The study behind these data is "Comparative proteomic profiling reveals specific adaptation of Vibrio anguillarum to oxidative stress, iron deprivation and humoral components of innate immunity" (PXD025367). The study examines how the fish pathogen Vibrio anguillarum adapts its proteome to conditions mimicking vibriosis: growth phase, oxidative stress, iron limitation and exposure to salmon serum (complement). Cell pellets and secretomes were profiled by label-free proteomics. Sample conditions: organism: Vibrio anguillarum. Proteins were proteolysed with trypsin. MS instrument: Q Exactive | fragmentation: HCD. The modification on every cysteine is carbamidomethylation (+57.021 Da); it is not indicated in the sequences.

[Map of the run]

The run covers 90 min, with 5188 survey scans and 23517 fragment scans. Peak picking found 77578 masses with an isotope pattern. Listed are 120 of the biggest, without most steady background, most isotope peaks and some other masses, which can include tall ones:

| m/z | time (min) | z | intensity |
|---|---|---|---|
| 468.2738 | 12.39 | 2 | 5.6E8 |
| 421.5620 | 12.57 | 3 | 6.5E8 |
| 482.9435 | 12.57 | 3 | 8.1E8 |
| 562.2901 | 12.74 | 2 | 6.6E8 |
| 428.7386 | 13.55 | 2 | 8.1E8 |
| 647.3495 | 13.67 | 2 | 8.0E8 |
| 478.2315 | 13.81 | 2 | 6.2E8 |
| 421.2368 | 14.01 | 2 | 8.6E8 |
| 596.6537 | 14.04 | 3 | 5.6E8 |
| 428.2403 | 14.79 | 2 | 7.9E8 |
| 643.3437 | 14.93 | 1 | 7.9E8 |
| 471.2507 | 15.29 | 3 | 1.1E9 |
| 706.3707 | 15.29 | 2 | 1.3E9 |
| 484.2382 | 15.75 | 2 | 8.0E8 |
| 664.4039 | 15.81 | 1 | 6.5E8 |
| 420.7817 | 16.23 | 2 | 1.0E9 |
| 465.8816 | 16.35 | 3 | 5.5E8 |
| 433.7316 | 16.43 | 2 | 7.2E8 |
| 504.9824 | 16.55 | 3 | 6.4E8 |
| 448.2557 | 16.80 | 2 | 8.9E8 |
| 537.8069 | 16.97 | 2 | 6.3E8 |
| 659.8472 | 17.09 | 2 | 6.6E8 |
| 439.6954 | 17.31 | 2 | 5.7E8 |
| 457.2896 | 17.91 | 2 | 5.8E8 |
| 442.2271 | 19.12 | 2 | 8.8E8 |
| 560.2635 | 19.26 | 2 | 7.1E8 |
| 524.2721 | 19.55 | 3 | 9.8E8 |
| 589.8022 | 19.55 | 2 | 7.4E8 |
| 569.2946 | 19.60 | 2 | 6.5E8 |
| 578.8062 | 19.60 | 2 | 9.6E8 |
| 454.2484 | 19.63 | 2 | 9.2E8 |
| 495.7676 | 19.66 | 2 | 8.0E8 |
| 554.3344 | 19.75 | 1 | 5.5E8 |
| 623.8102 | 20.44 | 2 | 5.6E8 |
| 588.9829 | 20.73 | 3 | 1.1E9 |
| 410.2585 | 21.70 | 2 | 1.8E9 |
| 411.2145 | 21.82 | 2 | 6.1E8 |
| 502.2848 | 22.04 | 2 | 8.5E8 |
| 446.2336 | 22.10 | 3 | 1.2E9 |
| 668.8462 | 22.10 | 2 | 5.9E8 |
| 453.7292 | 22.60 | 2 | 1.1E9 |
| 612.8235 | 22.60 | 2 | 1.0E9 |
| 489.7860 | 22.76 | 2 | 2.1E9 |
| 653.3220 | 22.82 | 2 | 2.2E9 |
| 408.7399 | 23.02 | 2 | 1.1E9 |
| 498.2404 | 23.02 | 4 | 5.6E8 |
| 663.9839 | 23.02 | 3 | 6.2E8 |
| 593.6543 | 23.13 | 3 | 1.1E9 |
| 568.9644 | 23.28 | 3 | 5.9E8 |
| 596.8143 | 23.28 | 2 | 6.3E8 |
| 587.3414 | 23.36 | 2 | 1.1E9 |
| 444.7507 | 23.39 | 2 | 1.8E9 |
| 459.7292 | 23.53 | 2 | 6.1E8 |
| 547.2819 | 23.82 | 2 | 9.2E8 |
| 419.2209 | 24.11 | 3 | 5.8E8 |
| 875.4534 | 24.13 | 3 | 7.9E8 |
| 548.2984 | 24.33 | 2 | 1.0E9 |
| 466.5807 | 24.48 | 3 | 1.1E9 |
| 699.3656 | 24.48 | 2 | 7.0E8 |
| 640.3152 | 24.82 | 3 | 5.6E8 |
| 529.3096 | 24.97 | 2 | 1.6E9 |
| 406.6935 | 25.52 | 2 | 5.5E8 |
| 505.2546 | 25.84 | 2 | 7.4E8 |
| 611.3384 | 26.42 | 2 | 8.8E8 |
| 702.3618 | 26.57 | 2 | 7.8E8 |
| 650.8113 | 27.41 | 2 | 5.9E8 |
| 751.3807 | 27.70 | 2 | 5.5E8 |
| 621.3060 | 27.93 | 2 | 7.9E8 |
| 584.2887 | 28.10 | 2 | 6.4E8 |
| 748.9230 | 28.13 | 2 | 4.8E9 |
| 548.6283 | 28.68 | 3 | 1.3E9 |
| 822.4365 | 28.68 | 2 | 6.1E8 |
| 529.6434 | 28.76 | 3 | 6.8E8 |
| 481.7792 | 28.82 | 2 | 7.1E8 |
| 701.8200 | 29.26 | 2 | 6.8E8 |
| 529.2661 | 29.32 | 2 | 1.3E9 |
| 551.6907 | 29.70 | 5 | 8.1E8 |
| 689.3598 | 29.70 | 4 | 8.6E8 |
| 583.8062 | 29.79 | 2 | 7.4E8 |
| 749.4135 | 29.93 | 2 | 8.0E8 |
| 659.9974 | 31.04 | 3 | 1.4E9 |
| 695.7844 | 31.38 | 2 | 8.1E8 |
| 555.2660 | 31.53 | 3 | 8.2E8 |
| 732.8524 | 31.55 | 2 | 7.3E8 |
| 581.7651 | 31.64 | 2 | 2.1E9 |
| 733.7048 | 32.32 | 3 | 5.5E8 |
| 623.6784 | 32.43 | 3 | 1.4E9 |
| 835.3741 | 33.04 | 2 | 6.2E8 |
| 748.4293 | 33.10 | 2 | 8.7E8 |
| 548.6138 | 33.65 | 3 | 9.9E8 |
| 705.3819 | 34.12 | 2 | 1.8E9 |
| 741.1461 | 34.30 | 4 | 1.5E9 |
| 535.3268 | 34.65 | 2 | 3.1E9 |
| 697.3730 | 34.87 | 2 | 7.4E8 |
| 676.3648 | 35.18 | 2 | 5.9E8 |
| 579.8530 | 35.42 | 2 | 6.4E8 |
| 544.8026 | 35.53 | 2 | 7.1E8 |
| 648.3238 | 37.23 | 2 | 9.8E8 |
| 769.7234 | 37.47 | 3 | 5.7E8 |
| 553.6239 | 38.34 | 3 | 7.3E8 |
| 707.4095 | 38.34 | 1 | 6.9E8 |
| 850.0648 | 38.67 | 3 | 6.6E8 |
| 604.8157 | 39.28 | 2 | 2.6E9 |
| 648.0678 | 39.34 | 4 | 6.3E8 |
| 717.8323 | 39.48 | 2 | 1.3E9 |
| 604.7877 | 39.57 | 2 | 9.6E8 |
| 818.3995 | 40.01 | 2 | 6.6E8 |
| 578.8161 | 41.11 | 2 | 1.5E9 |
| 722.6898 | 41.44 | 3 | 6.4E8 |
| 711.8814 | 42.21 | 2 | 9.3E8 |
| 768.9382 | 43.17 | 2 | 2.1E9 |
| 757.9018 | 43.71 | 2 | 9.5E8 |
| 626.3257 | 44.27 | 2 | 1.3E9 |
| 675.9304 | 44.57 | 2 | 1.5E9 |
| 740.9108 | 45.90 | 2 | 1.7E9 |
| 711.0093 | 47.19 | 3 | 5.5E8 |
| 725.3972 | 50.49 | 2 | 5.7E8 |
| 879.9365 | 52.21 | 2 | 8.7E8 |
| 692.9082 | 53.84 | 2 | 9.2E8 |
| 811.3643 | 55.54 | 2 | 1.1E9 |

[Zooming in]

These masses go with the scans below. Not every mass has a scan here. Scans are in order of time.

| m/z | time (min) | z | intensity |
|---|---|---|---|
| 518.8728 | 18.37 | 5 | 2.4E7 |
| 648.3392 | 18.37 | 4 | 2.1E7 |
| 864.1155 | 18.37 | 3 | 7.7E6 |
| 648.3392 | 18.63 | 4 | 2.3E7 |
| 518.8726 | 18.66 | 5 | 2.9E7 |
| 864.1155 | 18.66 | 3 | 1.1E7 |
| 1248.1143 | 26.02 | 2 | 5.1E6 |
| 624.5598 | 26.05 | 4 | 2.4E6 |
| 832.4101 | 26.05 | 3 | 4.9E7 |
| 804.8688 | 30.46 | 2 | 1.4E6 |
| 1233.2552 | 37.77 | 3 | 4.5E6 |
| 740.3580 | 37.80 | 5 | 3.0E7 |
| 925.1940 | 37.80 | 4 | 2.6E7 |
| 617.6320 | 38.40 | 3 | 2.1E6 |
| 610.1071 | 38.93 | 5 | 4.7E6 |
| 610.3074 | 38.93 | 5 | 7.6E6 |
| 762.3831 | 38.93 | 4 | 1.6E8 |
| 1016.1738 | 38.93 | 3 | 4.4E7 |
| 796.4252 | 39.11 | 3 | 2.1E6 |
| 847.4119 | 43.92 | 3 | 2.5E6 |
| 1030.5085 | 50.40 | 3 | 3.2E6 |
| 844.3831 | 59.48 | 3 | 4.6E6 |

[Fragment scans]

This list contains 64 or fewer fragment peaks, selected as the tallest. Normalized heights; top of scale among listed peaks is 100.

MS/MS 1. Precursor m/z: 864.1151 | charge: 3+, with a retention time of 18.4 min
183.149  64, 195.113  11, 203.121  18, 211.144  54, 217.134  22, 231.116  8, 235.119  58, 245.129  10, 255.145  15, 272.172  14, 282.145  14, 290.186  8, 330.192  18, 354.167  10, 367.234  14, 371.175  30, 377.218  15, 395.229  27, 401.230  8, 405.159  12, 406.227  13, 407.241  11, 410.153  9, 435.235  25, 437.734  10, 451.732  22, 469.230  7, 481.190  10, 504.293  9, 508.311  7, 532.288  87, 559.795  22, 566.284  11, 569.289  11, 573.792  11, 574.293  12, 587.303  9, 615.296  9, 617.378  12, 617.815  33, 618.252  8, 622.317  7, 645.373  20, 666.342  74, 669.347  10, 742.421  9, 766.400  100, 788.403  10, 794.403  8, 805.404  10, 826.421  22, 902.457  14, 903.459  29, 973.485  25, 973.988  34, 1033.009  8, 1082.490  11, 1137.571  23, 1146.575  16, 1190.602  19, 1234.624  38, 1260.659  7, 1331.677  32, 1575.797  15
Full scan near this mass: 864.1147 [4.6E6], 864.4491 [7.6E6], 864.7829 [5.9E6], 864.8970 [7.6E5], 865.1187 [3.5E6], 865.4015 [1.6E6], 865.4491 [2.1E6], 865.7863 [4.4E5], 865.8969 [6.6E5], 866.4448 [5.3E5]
Peak annotations: 272.172 -> y2 +PR, 435.235 -> y3 +Y, 532.288 -> y4 +P, 669.347 -> y5 +H, 766.400 -> y6 +P, 903.459 -> y7 +H, 1137.571 -> y9 +PH, 569.289 -> y9^2+, 1234.624 -> y10 +P, 617.815 -> y10^2+, 1331.677 -> y11 +P, 666.342 -> y11^2+, 1575.797 -> y13 +PF, 788.403 -> y13^2+, 973.485 -> y16^2+ +PLC, 1190.602 -> y20^2+, 826.421 -> y21^3+ +P, 211.144 -> b2 +IP, 395.229 -> b4 +PS, 508.311 -> b5 +I, 645.373 -> b6 +H, 742.421 -> b7 +P, 255.145 -> y2-NH3, 290.186 -> b3-H2O, 377.218 -> b4-H2O, 183.149 -> a2, 367.234 -> a4, 617.378 -> a6, 195.113 -> PP internal, 217.134 -> PF-CO internal, 235.119 -> HP internal, 245.129 -> PF internal, 282.145 -> PPS internal, 371.175 -> PLC internal, 405.159 -> CPF internal, 469.230 -> PPHH internal, 566.284 -> PPPHH internal, 615.296 -> PLCPF internal, 973.988 -> y16^2+ 13C
Peptide call: IPPSIHPLCPFPPPHHPHPYPR [confident, 99%]

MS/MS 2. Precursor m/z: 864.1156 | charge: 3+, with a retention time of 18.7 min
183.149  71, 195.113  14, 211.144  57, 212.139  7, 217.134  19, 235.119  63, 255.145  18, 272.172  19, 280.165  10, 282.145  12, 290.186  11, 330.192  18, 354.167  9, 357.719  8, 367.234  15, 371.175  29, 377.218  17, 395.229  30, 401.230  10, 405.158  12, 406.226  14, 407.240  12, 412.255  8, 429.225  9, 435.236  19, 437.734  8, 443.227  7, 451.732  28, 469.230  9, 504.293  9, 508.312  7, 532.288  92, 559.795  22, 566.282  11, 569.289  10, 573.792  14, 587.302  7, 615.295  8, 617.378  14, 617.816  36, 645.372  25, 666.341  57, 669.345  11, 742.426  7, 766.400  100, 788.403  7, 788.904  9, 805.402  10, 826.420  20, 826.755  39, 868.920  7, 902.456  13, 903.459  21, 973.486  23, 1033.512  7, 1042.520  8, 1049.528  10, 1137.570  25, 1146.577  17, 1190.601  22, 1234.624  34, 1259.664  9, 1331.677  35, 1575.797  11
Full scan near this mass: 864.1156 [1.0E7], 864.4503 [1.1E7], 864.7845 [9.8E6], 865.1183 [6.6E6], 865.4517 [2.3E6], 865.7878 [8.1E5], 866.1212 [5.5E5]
The same precursor as scan 1 and at about the same time. The peaks in common include that scan's y10^2+, y11, y11^2+, y13, y13^2+, y16^2+, y20^2+ and y21^3+.
Peak annotations: 272.172 -> y2 +PR, 435.236 -> y3 +Y, 532.288 -> y4 +P, 669.345 -> y5 +H, 766.400 -> y6 +P, 903.459 -> y7 +H, 1137.570 -> y9 +PH, 569.289 -> y9^2+, 1234.624 -> y10 +P, 617.816 -> y10^2+, 1331.677 -> y11 +P, 666.341 -> y11^2+, 1575.797 -> y13 +PF, 788.403 -> y13^2+, 973.486 -> y16^2+ +PLC, 1190.601 -> y20^2+, 826.420 -> y21^3+ +P, 211.144 -> b2 +IP, 395.229 -> b4 +PS, 508.312 -> b5 +I, 645.372 -> b6 +H, 742.426 -> b7 +P, 1259.664 -> b11, 255.145 -> y2-NH3, 1033.512 -> y17-NH3^2+, 290.186 -> b3-H2O, 377.218 -> b4-H2O, 183.149 -> a2, 367.234 -> a4, 617.378 -> a6, 195.113 -> PP internal, 235.119 -> HP internal, 282.145 -> PPS internal, 371.175 -> PLC internal, 405.158 -> CPF internal, 429.225 -> PPPH internal, 469.230 -> PPHH internal, 566.282 -> PPPHH internal, 615.295 -> PLCPF internal, 788.904 -> y13^2+ 13C, 826.755 -> y21^3+ 13C
Peptide call: IPPSIHPLCPFPPPHHPHPYPR [confident, 99%]

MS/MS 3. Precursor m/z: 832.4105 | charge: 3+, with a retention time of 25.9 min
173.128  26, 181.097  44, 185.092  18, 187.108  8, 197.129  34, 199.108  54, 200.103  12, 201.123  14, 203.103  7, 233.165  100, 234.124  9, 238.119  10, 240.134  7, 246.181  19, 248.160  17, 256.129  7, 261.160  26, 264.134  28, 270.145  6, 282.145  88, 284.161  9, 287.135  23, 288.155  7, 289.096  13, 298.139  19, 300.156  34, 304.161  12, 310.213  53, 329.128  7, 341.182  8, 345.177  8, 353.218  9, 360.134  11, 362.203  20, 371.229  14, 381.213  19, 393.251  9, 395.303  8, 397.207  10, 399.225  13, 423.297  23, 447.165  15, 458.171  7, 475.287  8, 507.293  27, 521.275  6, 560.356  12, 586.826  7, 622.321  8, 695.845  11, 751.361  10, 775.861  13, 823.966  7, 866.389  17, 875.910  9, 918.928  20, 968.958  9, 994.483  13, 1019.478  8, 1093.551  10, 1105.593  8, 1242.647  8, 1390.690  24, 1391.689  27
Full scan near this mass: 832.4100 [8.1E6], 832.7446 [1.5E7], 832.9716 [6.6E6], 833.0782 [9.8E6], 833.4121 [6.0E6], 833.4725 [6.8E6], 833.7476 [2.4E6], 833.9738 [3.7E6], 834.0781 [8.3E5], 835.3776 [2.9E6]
Peak annotations: 246.181 -> y2 +VK, 393.251 -> y3 +F, 197.129 -> y3^2+, 507.293 -> y4 +N, 622.321 -> y5 +D, 751.361 -> y6 +E, 866.389 -> y7 +D, 994.483 -> y8 +K, 1093.551 -> y9 +V, 1390.690 -> y12 +PAE, 695.845 -> y12^2+, 775.861 -> y13^2+ +C, 918.928 -> y16^2+ +SAQ, 261.160 -> b2 +LF, 233.165 -> a2, 270.145 -> TVS-H2O internal, 282.145 -> PTT-H2O internal, 287.135 -> SAQ internal, 288.155 -> TVS internal, 298.139 -> PAE internal, 300.156 -> PTT internal, 329.128 -> CPA internal, 360.134 -> AQC internal, 397.207 -> PAEV internal, 399.225 -> PTTV internal, 447.165 -> SAQC internal, 458.171 -> CPAE internal, 1391.689 -> y12 13C
Peptide call: LFPTTVSAQCPAEVKDEDNFVK [confident, 99%]

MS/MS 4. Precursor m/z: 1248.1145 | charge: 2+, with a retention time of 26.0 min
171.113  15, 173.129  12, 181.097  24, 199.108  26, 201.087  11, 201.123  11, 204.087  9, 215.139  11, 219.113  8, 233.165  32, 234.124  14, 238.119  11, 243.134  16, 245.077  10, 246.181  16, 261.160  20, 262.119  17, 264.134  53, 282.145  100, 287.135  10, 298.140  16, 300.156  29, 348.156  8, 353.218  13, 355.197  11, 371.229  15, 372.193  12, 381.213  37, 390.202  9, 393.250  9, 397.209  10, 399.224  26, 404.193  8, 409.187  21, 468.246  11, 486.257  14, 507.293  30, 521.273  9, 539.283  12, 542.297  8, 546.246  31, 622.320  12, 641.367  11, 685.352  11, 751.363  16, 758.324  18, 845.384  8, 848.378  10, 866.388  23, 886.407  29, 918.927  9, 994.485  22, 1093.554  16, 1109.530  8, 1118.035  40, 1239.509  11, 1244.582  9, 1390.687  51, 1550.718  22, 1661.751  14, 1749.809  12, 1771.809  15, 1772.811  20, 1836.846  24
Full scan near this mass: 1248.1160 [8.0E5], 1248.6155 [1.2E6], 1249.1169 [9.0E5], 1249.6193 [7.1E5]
The same neutral mass as scan 3, in a different charge state and at about the same time. The peaks in common include that scan's y4, y5, y6, y7, y8, y9, y12 and y16^2+.
Peak annotations: 246.181 -> y2 +VK, 393.250 -> y3 +F, 507.293 -> y4 +N, 622.320 -> y5 +D, 751.363 -> y6 +E, 866.388 -> y7 +D, 994.485 -> y8 +K, 1093.554 -> y9 +V, 1390.687 -> y12 +PAE, 1550.718 -> y13 +C, 1749.809 -> y15 +AQ, 1836.846 -> y16 +S, 918.927 -> y16^2+, 1118.035 -> y20^2+, 261.160 -> b2 +LF, 848.378 -> y7-H2O, 1661.751 -> y14-NH3, 1109.530 -> y20-NH3^2+, 542.297 -> b5-H2O, 641.367 -> b6-H2O, 233.165 -> a2, 282.145 -> PTT-H2O internal, 287.135 -> SAQ internal, 298.140 -> PAE internal, 300.156 -> PTT internal, 397.209 -> PAEV internal, 399.224 -> PTTV internal, 486.257 -> PTTVS internal
Peptide call: LFPTTVSAQCPAEVKDEDNFVK [confident, 99%]

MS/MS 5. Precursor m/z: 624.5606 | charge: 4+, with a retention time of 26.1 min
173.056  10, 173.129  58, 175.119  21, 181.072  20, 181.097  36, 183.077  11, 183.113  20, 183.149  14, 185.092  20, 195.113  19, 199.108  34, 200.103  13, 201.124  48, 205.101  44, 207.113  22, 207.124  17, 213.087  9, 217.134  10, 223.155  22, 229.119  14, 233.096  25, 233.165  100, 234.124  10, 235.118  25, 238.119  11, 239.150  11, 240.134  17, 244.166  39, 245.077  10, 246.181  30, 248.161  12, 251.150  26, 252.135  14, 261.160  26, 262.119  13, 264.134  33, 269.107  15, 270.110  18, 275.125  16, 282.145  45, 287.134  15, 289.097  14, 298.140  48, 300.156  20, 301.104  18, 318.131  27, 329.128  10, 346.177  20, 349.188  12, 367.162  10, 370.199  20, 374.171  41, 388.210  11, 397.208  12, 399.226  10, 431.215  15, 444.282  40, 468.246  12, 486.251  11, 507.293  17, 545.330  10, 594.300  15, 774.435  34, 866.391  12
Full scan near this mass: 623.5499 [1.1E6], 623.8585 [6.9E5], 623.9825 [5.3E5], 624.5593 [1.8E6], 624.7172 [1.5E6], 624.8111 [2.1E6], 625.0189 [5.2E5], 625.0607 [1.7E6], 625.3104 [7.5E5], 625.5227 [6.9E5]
Peak annotations: 246.181 -> y2 +VK, 507.293 -> y4 +NF, 866.391 -> y7 +DED, 261.160 -> b2 +LF, 233.165 -> a2
Peptide call: LFPTTVSAQCPAEVKDEDNFVK [tentative, 40%]

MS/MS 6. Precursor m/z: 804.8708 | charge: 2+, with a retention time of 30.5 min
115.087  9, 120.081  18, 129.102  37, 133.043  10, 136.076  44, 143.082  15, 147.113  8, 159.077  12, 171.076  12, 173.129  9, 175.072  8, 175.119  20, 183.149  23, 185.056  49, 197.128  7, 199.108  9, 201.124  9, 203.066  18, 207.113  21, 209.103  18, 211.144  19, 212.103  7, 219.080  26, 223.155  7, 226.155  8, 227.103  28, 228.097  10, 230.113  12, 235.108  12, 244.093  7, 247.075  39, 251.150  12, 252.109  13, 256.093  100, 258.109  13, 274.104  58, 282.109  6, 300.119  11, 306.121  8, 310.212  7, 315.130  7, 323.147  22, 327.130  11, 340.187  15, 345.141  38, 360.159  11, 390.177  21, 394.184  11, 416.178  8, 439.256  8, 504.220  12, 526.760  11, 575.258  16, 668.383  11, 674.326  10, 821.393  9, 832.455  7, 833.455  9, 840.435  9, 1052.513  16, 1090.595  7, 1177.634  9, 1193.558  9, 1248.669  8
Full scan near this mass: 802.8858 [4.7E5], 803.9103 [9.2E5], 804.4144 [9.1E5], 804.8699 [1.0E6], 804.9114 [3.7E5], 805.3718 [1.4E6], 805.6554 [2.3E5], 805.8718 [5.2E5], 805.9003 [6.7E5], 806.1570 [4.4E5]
Peak annotations: 390.177 -> y3 +HAY, 504.220 -> y4 +N, 575.258 -> y5 +A, 674.326 -> y6 +V, 821.393 -> y7 +F, 1193.558 -> y11, 203.066 -> b2 +DS, 274.104 -> b3 +A, 345.141 -> b4 +A, 416.178 -> b5 +A, 235.108 -> y2-H2O, 185.056 -> b2-H2O, 256.093 -> b3-H2O, 327.130 -> b4-H2O, 175.072 -> a2, 115.087 -> AA-CO internal, 143.082 -> AA internal, 159.077 -> SA internal, 173.129 -> SL-CO internal, 201.124 -> SL internal, 209.103 -> HA internal, 212.103 -> SAA-H2O internal, 230.113 -> SAA internal, 244.093 -> AGD internal, 252.109 -> NH internal, 315.130 -> AAGD internal, 323.147 -> ANH internal, 394.184 -> ANHA internal, 120.081 -> Imm-F, 136.076 -> Imm-Y
Peptide call: DSAAAGDSLFVANHAY [confident, 99%]

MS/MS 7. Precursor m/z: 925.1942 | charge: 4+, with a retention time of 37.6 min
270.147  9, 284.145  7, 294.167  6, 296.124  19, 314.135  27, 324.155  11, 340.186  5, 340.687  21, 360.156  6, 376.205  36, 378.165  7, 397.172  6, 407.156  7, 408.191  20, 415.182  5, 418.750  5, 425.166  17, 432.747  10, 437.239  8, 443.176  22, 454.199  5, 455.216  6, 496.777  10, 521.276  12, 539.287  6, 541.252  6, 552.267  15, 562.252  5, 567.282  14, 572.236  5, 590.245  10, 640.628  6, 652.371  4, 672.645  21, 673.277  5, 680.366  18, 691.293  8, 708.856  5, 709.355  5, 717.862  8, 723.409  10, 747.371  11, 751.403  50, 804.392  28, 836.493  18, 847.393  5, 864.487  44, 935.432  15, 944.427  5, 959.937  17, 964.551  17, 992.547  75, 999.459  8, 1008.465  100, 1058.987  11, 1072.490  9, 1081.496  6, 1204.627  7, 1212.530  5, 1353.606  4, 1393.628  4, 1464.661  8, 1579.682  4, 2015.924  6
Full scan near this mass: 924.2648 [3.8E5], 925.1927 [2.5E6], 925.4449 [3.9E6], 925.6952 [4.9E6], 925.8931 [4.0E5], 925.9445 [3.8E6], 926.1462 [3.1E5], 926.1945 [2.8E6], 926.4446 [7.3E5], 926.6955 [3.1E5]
Peak annotations: 408.191 -> y3 +CTK, 521.276 -> y4 +L, 747.371 -> y6 +PE, 804.392 -> y7 +G, 935.432 -> y8 +M, 1072.490 -> y9 +H, 1393.628 -> y12 +SSF, 1464.661 -> y13 +A, 1579.682 -> y14 +D, 959.937 -> y17^2+ +PEL, 2015.924 -> y18 +P, 1008.465 -> y18^2+, 672.645 -> y18^3+, 1058.987 -> y19^2+ +T, 1353.606 -> y24^2+, 294.167 -> b2 +RH, 454.199 -> b3 +C, 567.282 -> b4 +I, 284.145 -> b4^2+, 680.366 -> b5 +L, 340.687 -> b5^2+, 751.403 -> b6 +A, 376.205 -> b6^2+, 864.487 -> b7 +I, 432.747 -> b7^2+, 992.547 -> b8 +Q, 496.777 -> b8^2+, 1204.627 -> b10 +PD, 717.862 -> b12^2+ +TE, 999.459 -> y18-H2O^2+, 708.856 -> b12-H2O^2+, 709.355 -> b12-NH3^2+, 539.287 -> a4, 652.371 -> a5, 723.409 -> a6, 836.493 -> a7, 964.551 -> a8, 296.124 -> PDT-H2O internal, 314.135 -> PDT internal, 324.155 -> PPE internal, 340.186 -> PEL internal, 360.156 -> TEF-H2O internal, 378.165 -> TEF internal, 437.239 -> PPEL internal, 443.176 -> PDTE internal, 455.216 -> PELD internal, 552.267 -> PPELD internal, 590.245 -> PDTEF internal, 691.293 -> PDTEFT internal
Peptide call: RHCILAIQPDTEFTPPELDASSFHMGPELCTK [confident, 99%]

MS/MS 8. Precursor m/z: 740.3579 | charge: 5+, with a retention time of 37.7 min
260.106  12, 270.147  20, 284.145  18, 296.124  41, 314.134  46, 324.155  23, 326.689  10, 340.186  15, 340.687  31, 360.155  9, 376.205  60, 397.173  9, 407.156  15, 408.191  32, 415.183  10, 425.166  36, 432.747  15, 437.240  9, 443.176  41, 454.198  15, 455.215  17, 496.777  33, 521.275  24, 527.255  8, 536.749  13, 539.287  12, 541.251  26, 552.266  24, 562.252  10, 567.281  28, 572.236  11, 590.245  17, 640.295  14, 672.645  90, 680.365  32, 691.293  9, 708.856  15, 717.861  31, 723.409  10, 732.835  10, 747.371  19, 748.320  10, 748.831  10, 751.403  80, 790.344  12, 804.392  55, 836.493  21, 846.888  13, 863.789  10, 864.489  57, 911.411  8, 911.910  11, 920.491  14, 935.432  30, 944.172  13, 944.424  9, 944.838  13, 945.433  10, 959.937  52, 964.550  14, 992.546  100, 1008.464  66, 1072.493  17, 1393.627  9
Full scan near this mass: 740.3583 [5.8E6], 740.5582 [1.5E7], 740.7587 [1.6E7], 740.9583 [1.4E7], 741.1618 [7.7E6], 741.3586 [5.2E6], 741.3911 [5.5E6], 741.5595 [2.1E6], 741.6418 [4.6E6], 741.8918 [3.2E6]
Same neutral mass as scan 7, in a different charge state and at about the same time. Recurring here: that scan's y6, y7, y8, y9, y12, y17^2+, y18^2+ and y18^3+.
Peak annotations: 408.191 -> y3 +CTK, 521.275 -> y4 +L, 747.371 -> y6 +PE, 804.392 -> y7 +G, 935.432 -> y8 +M, 1072.493 -> y9 +H, 536.749 -> y9^2+, 1393.627 -> y12 +SSF, 732.835 -> y13^2+ +A, 790.344 -> y14^2+ +D, 846.888 -> y15^2+ +L, 911.411 -> y16^2+ +E, 959.937 -> y17^2+ +P, 640.295 -> y17^3+, 1008.464 -> y18^2+ +P, 672.645 -> y18^3+, 945.433 -> y25^3+, 454.198 -> b3 +RHC, 567.281 -> b4 +I, 284.145 -> b4^2+, 680.365 -> b5 +L, 340.687 -> b5^2+, 751.403 -> b6 +A, 376.205 -> b6^2+, 864.489 -> b7 +I, 432.747 -> b7^2+, 992.546 -> b8 +Q, 496.777 -> b8^2+, 717.861 -> b12^2+, 708.856 -> b12-H2O^2+, 539.287 -> a4, 723.409 -> a6, 836.493 -> a7, 964.550 -> a8, 296.124 -> PDT-H2O internal, 314.134 -> PDT internal, 324.155 -> PPE internal, 340.186 -> PEL internal, 437.240 -> PPEL internal, 443.176 -> PDTE internal, 455.215 -> PELD internal, 552.266 -> PPELD internal, 590.245 -> PDTEF internal, 691.293 -> PDTEFT internal, 911.910 -> y16^2+ 13C
Peptide call: RHCILAIQPDTEFTPPELDASSFHMGPELCTK [confident, 99%]

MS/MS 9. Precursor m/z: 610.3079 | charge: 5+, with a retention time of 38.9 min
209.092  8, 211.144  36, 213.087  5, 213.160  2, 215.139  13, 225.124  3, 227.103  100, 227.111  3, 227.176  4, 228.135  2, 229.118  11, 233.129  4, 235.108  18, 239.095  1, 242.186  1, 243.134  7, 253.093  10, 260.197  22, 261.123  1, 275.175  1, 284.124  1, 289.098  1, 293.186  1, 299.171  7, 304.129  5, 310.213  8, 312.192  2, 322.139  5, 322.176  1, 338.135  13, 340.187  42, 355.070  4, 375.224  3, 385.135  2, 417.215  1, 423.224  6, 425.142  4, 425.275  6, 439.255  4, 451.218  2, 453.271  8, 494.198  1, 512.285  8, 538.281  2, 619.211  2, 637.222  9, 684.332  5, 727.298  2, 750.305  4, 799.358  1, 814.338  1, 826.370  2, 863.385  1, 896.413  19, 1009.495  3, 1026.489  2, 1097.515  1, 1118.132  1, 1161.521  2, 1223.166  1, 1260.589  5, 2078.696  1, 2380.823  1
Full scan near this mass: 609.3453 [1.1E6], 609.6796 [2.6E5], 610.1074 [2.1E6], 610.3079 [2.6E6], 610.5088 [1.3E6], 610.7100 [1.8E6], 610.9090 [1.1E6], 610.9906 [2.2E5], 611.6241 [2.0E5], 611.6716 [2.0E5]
Peak annotations: 260.197 -> y2 +LK, 375.224 -> y3 +D, 512.285 -> y4 +H, 684.332 -> y6 +GD, 799.358 -> y7 +D, 896.413 -> y8 +P, 1009.495 -> y9 +L, 235.108 -> b2 +YA, 322.139 -> b3 +S, 1161.521 -> b10, 1260.589 -> b11 +V, 242.186 -> y2-H2O, 304.129 -> b3-H2O, 417.215 -> b4-H2O, 310.213 -> IVP internal, 322.176 -> PEI-H2O internal, 340.187 -> PEI internal, 385.135 -> PDGD internal, 425.142 -> DGDH internal, 439.255 -> PIVE internal, 453.271 -> PEIL internal, 637.222 -> PDGDHD internal
Peptide call: YASICQMHGIVPIVEPEILPDGDHDLK with an M+1 precursor [fairly confident, 90%]

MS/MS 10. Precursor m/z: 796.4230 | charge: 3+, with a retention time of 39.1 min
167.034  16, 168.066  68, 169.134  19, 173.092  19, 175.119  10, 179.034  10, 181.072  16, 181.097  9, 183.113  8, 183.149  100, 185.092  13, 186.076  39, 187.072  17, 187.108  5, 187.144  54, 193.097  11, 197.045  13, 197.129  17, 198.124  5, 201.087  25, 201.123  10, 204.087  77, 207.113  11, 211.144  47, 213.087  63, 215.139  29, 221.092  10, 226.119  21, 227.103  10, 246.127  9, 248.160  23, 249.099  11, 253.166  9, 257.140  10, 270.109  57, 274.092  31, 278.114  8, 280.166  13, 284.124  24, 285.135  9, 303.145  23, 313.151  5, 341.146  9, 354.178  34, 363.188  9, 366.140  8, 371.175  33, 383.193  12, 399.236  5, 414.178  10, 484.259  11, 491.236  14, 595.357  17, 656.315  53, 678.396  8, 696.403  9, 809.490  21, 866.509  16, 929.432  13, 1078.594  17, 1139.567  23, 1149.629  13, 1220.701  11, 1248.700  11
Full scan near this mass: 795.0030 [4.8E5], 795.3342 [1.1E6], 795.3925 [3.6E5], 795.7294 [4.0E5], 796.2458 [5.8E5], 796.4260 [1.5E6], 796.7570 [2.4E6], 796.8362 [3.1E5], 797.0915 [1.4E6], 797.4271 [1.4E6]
Peak annotations: 303.145 -> y2 +HF, 656.315 -> y5 +PQQ, 929.432 -> y7 +CL, 1139.567 -> y9 +PI, 399.236 -> b3 +LRE, 595.357 -> b5 +PV, 696.403 -> b6 +T, 809.490 -> b7 +L, 866.509 -> b8 +G, 1078.594 -> b10 +PD, 1149.629 -> b11 +A, 1248.700 -> b12 +V, 285.135 -> y2-H2O, 414.178 -> y3-NH3, 253.166 -> b2-NH3, 678.396 -> b6-H2O, 1220.701 -> a12
Peptide call: LREPVTLGPDAVPICLPQQHF [confident, 99%]

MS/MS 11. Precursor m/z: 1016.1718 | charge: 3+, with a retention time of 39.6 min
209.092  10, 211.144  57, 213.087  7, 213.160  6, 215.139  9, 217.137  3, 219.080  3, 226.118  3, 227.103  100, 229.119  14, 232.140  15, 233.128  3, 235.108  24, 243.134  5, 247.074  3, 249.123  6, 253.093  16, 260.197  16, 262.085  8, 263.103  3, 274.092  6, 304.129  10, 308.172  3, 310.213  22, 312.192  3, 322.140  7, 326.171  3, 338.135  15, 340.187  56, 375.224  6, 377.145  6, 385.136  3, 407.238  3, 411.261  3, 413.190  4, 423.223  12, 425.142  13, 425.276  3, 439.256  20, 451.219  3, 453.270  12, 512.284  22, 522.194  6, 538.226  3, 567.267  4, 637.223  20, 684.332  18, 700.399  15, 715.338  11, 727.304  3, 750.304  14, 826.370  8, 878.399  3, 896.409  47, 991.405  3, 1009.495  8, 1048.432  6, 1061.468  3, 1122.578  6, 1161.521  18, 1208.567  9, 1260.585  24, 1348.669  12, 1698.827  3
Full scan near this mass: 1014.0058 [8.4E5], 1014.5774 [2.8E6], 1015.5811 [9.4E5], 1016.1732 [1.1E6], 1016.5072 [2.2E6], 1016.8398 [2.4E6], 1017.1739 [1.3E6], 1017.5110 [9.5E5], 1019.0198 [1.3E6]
Peak annotations: 260.197 -> y2 +LK, 375.224 -> y3 +D, 512.284 -> y4 +H, 684.332 -> y6 +GD, 896.409 -> y8 +PD, 1009.495 -> y9 +L, 1122.578 -> y10 +I, 1348.669 -> y12 +PE, 235.108 -> b2 +YA, 322.140 -> b3 +S, 991.405 -> b8, 1048.432 -> b9 +G, 1161.521 -> b10 +I, 1260.585 -> b11 +V, 1698.827 -> b15, 878.399 -> y8-H2O, 304.129 -> b3-H2O, 308.172 -> HGI internal, 310.213 -> IVP internal, 326.171 -> VEP internal, 340.187 -> PEI internal, 385.136 -> PDGD internal, 407.238 -> HGIV internal, 425.142 -> DGDH internal, 439.256 -> PIVE internal, 453.270 -> PEIL internal, 522.194 -> PDGDH internal, 637.223 -> PDGDHD internal
Peptide call: YASICQMHGIVPIVEPEILPDGDHDLK [confident, 99%]

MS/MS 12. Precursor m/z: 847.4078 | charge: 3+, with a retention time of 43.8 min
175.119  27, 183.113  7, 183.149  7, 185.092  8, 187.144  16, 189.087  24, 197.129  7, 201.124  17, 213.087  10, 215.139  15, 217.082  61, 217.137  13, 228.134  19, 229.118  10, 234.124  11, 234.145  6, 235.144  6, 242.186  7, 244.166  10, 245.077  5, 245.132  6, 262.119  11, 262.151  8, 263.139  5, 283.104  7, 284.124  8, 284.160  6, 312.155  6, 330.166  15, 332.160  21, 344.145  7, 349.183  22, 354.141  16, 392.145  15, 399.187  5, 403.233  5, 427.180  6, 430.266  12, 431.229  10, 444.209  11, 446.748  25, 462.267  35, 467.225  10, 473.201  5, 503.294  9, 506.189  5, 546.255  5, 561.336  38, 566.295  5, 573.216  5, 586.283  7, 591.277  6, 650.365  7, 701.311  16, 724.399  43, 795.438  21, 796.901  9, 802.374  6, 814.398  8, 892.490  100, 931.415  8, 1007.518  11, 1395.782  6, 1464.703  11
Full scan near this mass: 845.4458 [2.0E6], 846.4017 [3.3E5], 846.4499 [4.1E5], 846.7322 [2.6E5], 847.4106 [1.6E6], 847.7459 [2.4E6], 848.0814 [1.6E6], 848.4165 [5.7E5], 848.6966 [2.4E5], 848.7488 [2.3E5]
Peak annotations: 175.119 -> y1 +R, 262.151 -> y2 +S, 349.183 -> y3 +S, 462.267 -> y4 +L, 561.336 -> y5 +V, 724.399 -> y6 +Y, 795.438 -> y7 +A, 892.490 -> y8 +P, 446.748 -> y8^2+, 1007.518 -> y9 +D, 1464.703 -> y14, 796.901 -> y15^2+ +K, 217.082 -> b2 +TD, 330.166 -> b3 +L, 444.209 -> b4 +N, 591.277 -> b5 +F, 332.160 -> y3-NH3, 312.155 -> b3-H2O, 427.180 -> b4-NH3, 189.087 -> a2, 183.113 -> LS-H2O internal, 185.092 -> DP-CO internal, 201.124 -> LS internal, 213.087 -> DP internal, 228.134 -> LN internal, 229.118 -> DL internal, 234.124 -> NF-CO internal, 235.144 -> YV-CO internal, 242.186 -> LK internal, 245.077 -> EN(+0.98) internal, 262.119 -> NF internal, 263.139 -> YV internal, 284.124 -> DPA internal, 344.145 -> DDL internal, 392.145 -> FEN(+0.98) internal, 431.229 -> PAYV internal, 506.189 -> NFEN(+0.98) internal
Peptide call: TDLNFEN(+0.98)LKGGDDLDPAYVLSSR [fairly confident, 85%]; else TDLNFENLKGGDDLDPAYVLSSR with an M+1 precursor [doubtful, 5%]

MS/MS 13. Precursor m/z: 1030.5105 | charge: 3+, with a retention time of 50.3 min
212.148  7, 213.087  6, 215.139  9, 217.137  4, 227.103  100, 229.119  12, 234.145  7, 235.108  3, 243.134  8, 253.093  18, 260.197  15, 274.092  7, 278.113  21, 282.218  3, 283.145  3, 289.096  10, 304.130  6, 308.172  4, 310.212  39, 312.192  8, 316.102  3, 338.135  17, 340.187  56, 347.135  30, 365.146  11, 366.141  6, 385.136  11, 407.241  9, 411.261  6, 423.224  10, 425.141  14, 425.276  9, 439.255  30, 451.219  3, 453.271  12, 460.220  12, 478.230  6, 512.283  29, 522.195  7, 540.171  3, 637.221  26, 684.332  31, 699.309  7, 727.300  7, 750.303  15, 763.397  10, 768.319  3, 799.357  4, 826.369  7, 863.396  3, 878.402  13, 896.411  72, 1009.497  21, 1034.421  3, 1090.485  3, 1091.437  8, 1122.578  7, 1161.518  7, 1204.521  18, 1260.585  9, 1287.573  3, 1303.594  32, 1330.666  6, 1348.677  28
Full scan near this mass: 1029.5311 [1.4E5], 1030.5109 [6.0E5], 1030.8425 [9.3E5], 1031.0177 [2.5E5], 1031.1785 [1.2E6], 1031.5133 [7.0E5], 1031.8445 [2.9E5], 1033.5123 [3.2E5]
Against scan 11, this peptide measures about 43.02 Da heavier. The peaks in common include scan 11's y2, y4, y6, y8, y9, y10 and y12. Moved by the same mass: scan 11's b3 to 365.146, b8 to 1034.421, b9 to 1091.437, b10 to 1204.521, b11 to 1303.594.
Peak annotations: 260.197 -> y2 +LK, 512.283 -> y4 +HD, 684.332 -> y6 +GD, 799.357 -> y7 +D, 896.411 -> y8 +P, 1009.497 -> y9 +L, 1122.578 -> y10 +I, 1348.677 -> y12 +PE, 278.113 -> b2 +(+43.01)-YA, 365.146 -> b3 +S, 478.230 -> b4 +I, 1034.421 -> b8, 1091.437 -> b9 +G, 1204.521 -> b10 +I, 1303.594 -> b11 +V, 878.402 -> y8-H2O, 1330.666 -> y12-H2O, 347.135 -> b3-H2O, 460.220 -> b4-H2O, 308.172 -> HGI internal, 310.212 -> IVP internal, 340.187 -> PEI internal, 385.136 -> PDGD internal, 407.241 -> HGIV internal, 425.141 -> DGDH internal, 439.255 -> PIVE internal, 453.271 -> PEIL internal, 522.195 -> PDGDH internal, 637.221 -> PDGDHD internal
Peptide call: (+43.01)-YASICQMHGIVPIVEPEILPDGDHDLK [leaning, 80%]

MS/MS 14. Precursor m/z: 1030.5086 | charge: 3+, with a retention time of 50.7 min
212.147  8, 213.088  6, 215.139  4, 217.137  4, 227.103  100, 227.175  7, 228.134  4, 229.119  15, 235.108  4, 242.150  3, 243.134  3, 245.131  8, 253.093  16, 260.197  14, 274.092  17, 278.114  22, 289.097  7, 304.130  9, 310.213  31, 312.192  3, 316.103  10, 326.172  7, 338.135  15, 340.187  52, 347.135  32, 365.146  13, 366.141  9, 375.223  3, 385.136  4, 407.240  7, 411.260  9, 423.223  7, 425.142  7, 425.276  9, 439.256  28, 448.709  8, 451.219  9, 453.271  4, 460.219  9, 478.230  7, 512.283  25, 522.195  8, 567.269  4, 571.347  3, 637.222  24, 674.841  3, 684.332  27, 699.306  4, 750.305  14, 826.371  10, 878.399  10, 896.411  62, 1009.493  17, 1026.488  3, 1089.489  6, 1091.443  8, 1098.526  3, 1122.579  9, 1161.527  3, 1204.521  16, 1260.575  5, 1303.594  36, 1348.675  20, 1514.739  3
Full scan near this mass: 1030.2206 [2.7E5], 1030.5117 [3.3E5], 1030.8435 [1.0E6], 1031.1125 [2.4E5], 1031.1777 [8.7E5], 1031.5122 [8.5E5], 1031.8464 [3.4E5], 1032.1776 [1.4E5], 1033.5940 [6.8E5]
Relative to scan 11, the neutral mass is about 43.01 Da heavier. Shared peaks include scan 11's y2, y3, y4, y6, y8, y9, y10 and y12. Shifted by that mass: scan 11's b2 to 278.114, b3 to 365.146, b9 to 1091.443, b10 to 1204.521, b11 to 1303.594.
Peak annotations: 260.197 -> y2 +LK, 375.223 -> y3 +D, 512.283 -> y4 +H, 684.332 -> y6 +GD, 896.411 -> y8 +PD, 448.709 -> y8^2+, 1009.493 -> y9 +L, 1122.579 -> y10 +I, 1348.675 -> y12 +PE, 674.841 -> y12^2+, 278.114 -> b2 +(+43.01)-YA, 365.146 -> b3 +S, 478.230 -> b4 +I, 1091.443 -> b9, 1204.521 -> b10 +I, 1303.594 -> b11 +V, 878.399 -> y8-H2O, 347.135 -> b3-H2O, 460.219 -> b4-H2O, 310.213 -> IVP internal, 326.172 -> VEP internal, 340.187 -> PEI internal, 385.136 -> PDGD internal, 407.240 -> HGIV internal, 425.142 -> DGDH internal, 439.256 -> PIVE internal, 453.271 -> PEIL internal, 522.195 -> PDGDH internal, 637.222 -> PDGDHD internal
Peptide call: (+43.01)-YASICQMHGIVPIVEPEILPDGDHDLK [leaning, 80%]

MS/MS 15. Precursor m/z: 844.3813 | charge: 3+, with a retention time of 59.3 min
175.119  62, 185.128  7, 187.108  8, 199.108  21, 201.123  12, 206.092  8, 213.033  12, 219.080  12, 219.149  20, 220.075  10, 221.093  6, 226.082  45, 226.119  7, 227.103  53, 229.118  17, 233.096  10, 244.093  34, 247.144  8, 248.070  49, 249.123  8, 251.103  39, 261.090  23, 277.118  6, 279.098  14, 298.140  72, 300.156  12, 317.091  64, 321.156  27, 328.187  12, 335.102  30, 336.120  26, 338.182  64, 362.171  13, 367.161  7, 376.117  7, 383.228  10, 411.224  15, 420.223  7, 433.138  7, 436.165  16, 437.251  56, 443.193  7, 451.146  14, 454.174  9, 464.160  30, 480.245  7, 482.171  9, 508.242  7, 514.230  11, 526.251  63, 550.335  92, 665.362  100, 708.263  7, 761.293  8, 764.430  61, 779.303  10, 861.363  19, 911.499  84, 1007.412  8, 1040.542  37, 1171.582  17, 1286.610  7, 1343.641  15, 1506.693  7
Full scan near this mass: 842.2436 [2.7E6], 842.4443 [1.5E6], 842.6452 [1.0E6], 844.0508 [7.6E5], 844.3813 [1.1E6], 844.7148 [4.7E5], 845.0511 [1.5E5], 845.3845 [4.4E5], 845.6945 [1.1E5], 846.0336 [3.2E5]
Peak annotations: 175.119 -> y1 +R, 338.182 -> y2 +Y, 437.251 -> y3 +V, 550.335 -> y4 +I, 665.362 -> y5 +D, 764.430 -> y6 +V, 911.499 -> y7 +F, 1040.542 -> y8 +E, 248.070 -> b2 +SC, 335.102 -> b3 +S, 482.171 -> b4 +F, 708.263 -> b6 +PE, 779.303 -> b7 +A, 1007.412 -> b9 +LD, 321.156 -> y2-NH3, 420.223 -> y3-NH3, 317.091 -> b3-H2O, 464.160 -> b4-H2O, 761.293 -> b7-H2O, 220.075 -> a2, 454.174 -> a4, 185.128 -> AL internal, 199.108 -> PE-CO internal, 201.123 -> LD-CO internal, 219.149 -> FV-CO internal, 221.093 -> YG internal, 227.103 -> PE internal, 229.118 -> LD internal, 247.144 -> FV internal, 249.123 -> EF-CO internal, 251.103 -> DY-CO internal, 277.118 -> EF internal, 279.098 -> DY internal, 298.140 -> PEA internal, 300.156 -> ALD internal, 328.187 -> VDI internal, 336.120 -> DYG internal, 362.171 -> FVD internal, 411.224 -> PEAL internal, 451.146 -> DYGD internal, 526.251 -> PEALD internal
Peptide call: SCSFPEALDYGDM(+15.99)EFVDIVYR with an M+2 precursor [fairly confident, 90%]

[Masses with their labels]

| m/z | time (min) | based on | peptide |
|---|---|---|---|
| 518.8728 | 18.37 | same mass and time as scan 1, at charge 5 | IPPSIHPLCPFPPPHHPHPYPR |
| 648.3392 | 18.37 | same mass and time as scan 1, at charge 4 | IPPSIHPLCPFPPPHHPHPYPR |
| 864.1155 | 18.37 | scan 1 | IPPSIHPLCPFPPPHHPHPYPR |
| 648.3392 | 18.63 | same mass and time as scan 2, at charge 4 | IPPSIHPLCPFPPPHHPHPYPR |
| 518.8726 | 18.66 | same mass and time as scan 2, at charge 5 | IPPSIHPLCPFPPPHHPHPYPR |
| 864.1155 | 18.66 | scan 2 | IPPSIHPLCPFPPPHHPHPYPR |
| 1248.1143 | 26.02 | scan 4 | LFPTTVSAQCPAEVKDEDNFVK |
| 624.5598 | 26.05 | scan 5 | LFPTTVSAQCPAEVKDEDNFVK (only a guess) |
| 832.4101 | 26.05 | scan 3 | LFPTTVSAQCPAEVKDEDNFVK |
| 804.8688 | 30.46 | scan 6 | DSAAAGDSLFVANHAY |
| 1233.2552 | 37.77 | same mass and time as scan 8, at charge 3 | RHCILAIQPDTEFTPPELDASSFHMGPELCTK |
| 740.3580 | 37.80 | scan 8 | RHCILAIQPDTEFTPPELDASSFHMGPELCTK |
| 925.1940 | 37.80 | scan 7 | RHCILAIQPDTEFTPPELDASSFHMGPELCTK |
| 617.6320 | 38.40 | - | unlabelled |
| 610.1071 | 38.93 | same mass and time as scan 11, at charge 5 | YASICQMHGIVPIVEPEILPDGDHDLK |
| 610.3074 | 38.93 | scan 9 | YASICQMHGIVPIVEPEILPDGDHDLK with an M+1 precursor |
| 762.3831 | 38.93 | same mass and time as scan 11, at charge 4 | YASICQMHGIVPIVEPEILPDGDHDLK |
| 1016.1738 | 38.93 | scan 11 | YASICQMHGIVPIVEPEILPDGDHDLK |
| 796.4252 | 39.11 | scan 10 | LREPVTLGPDAVPICLPQQHF |
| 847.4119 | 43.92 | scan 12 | TDLNFEN(+0.98)LKGGDDLDPAYVLSSR |
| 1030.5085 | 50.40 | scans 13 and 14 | (+43.01)-YASICQMHGIVPIVEPEILPDGDHDLK (uncertain) |
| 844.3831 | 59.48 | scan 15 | SCSFPEALDYGDM(+15.99)EFVDIVYR with an M+2 precursor |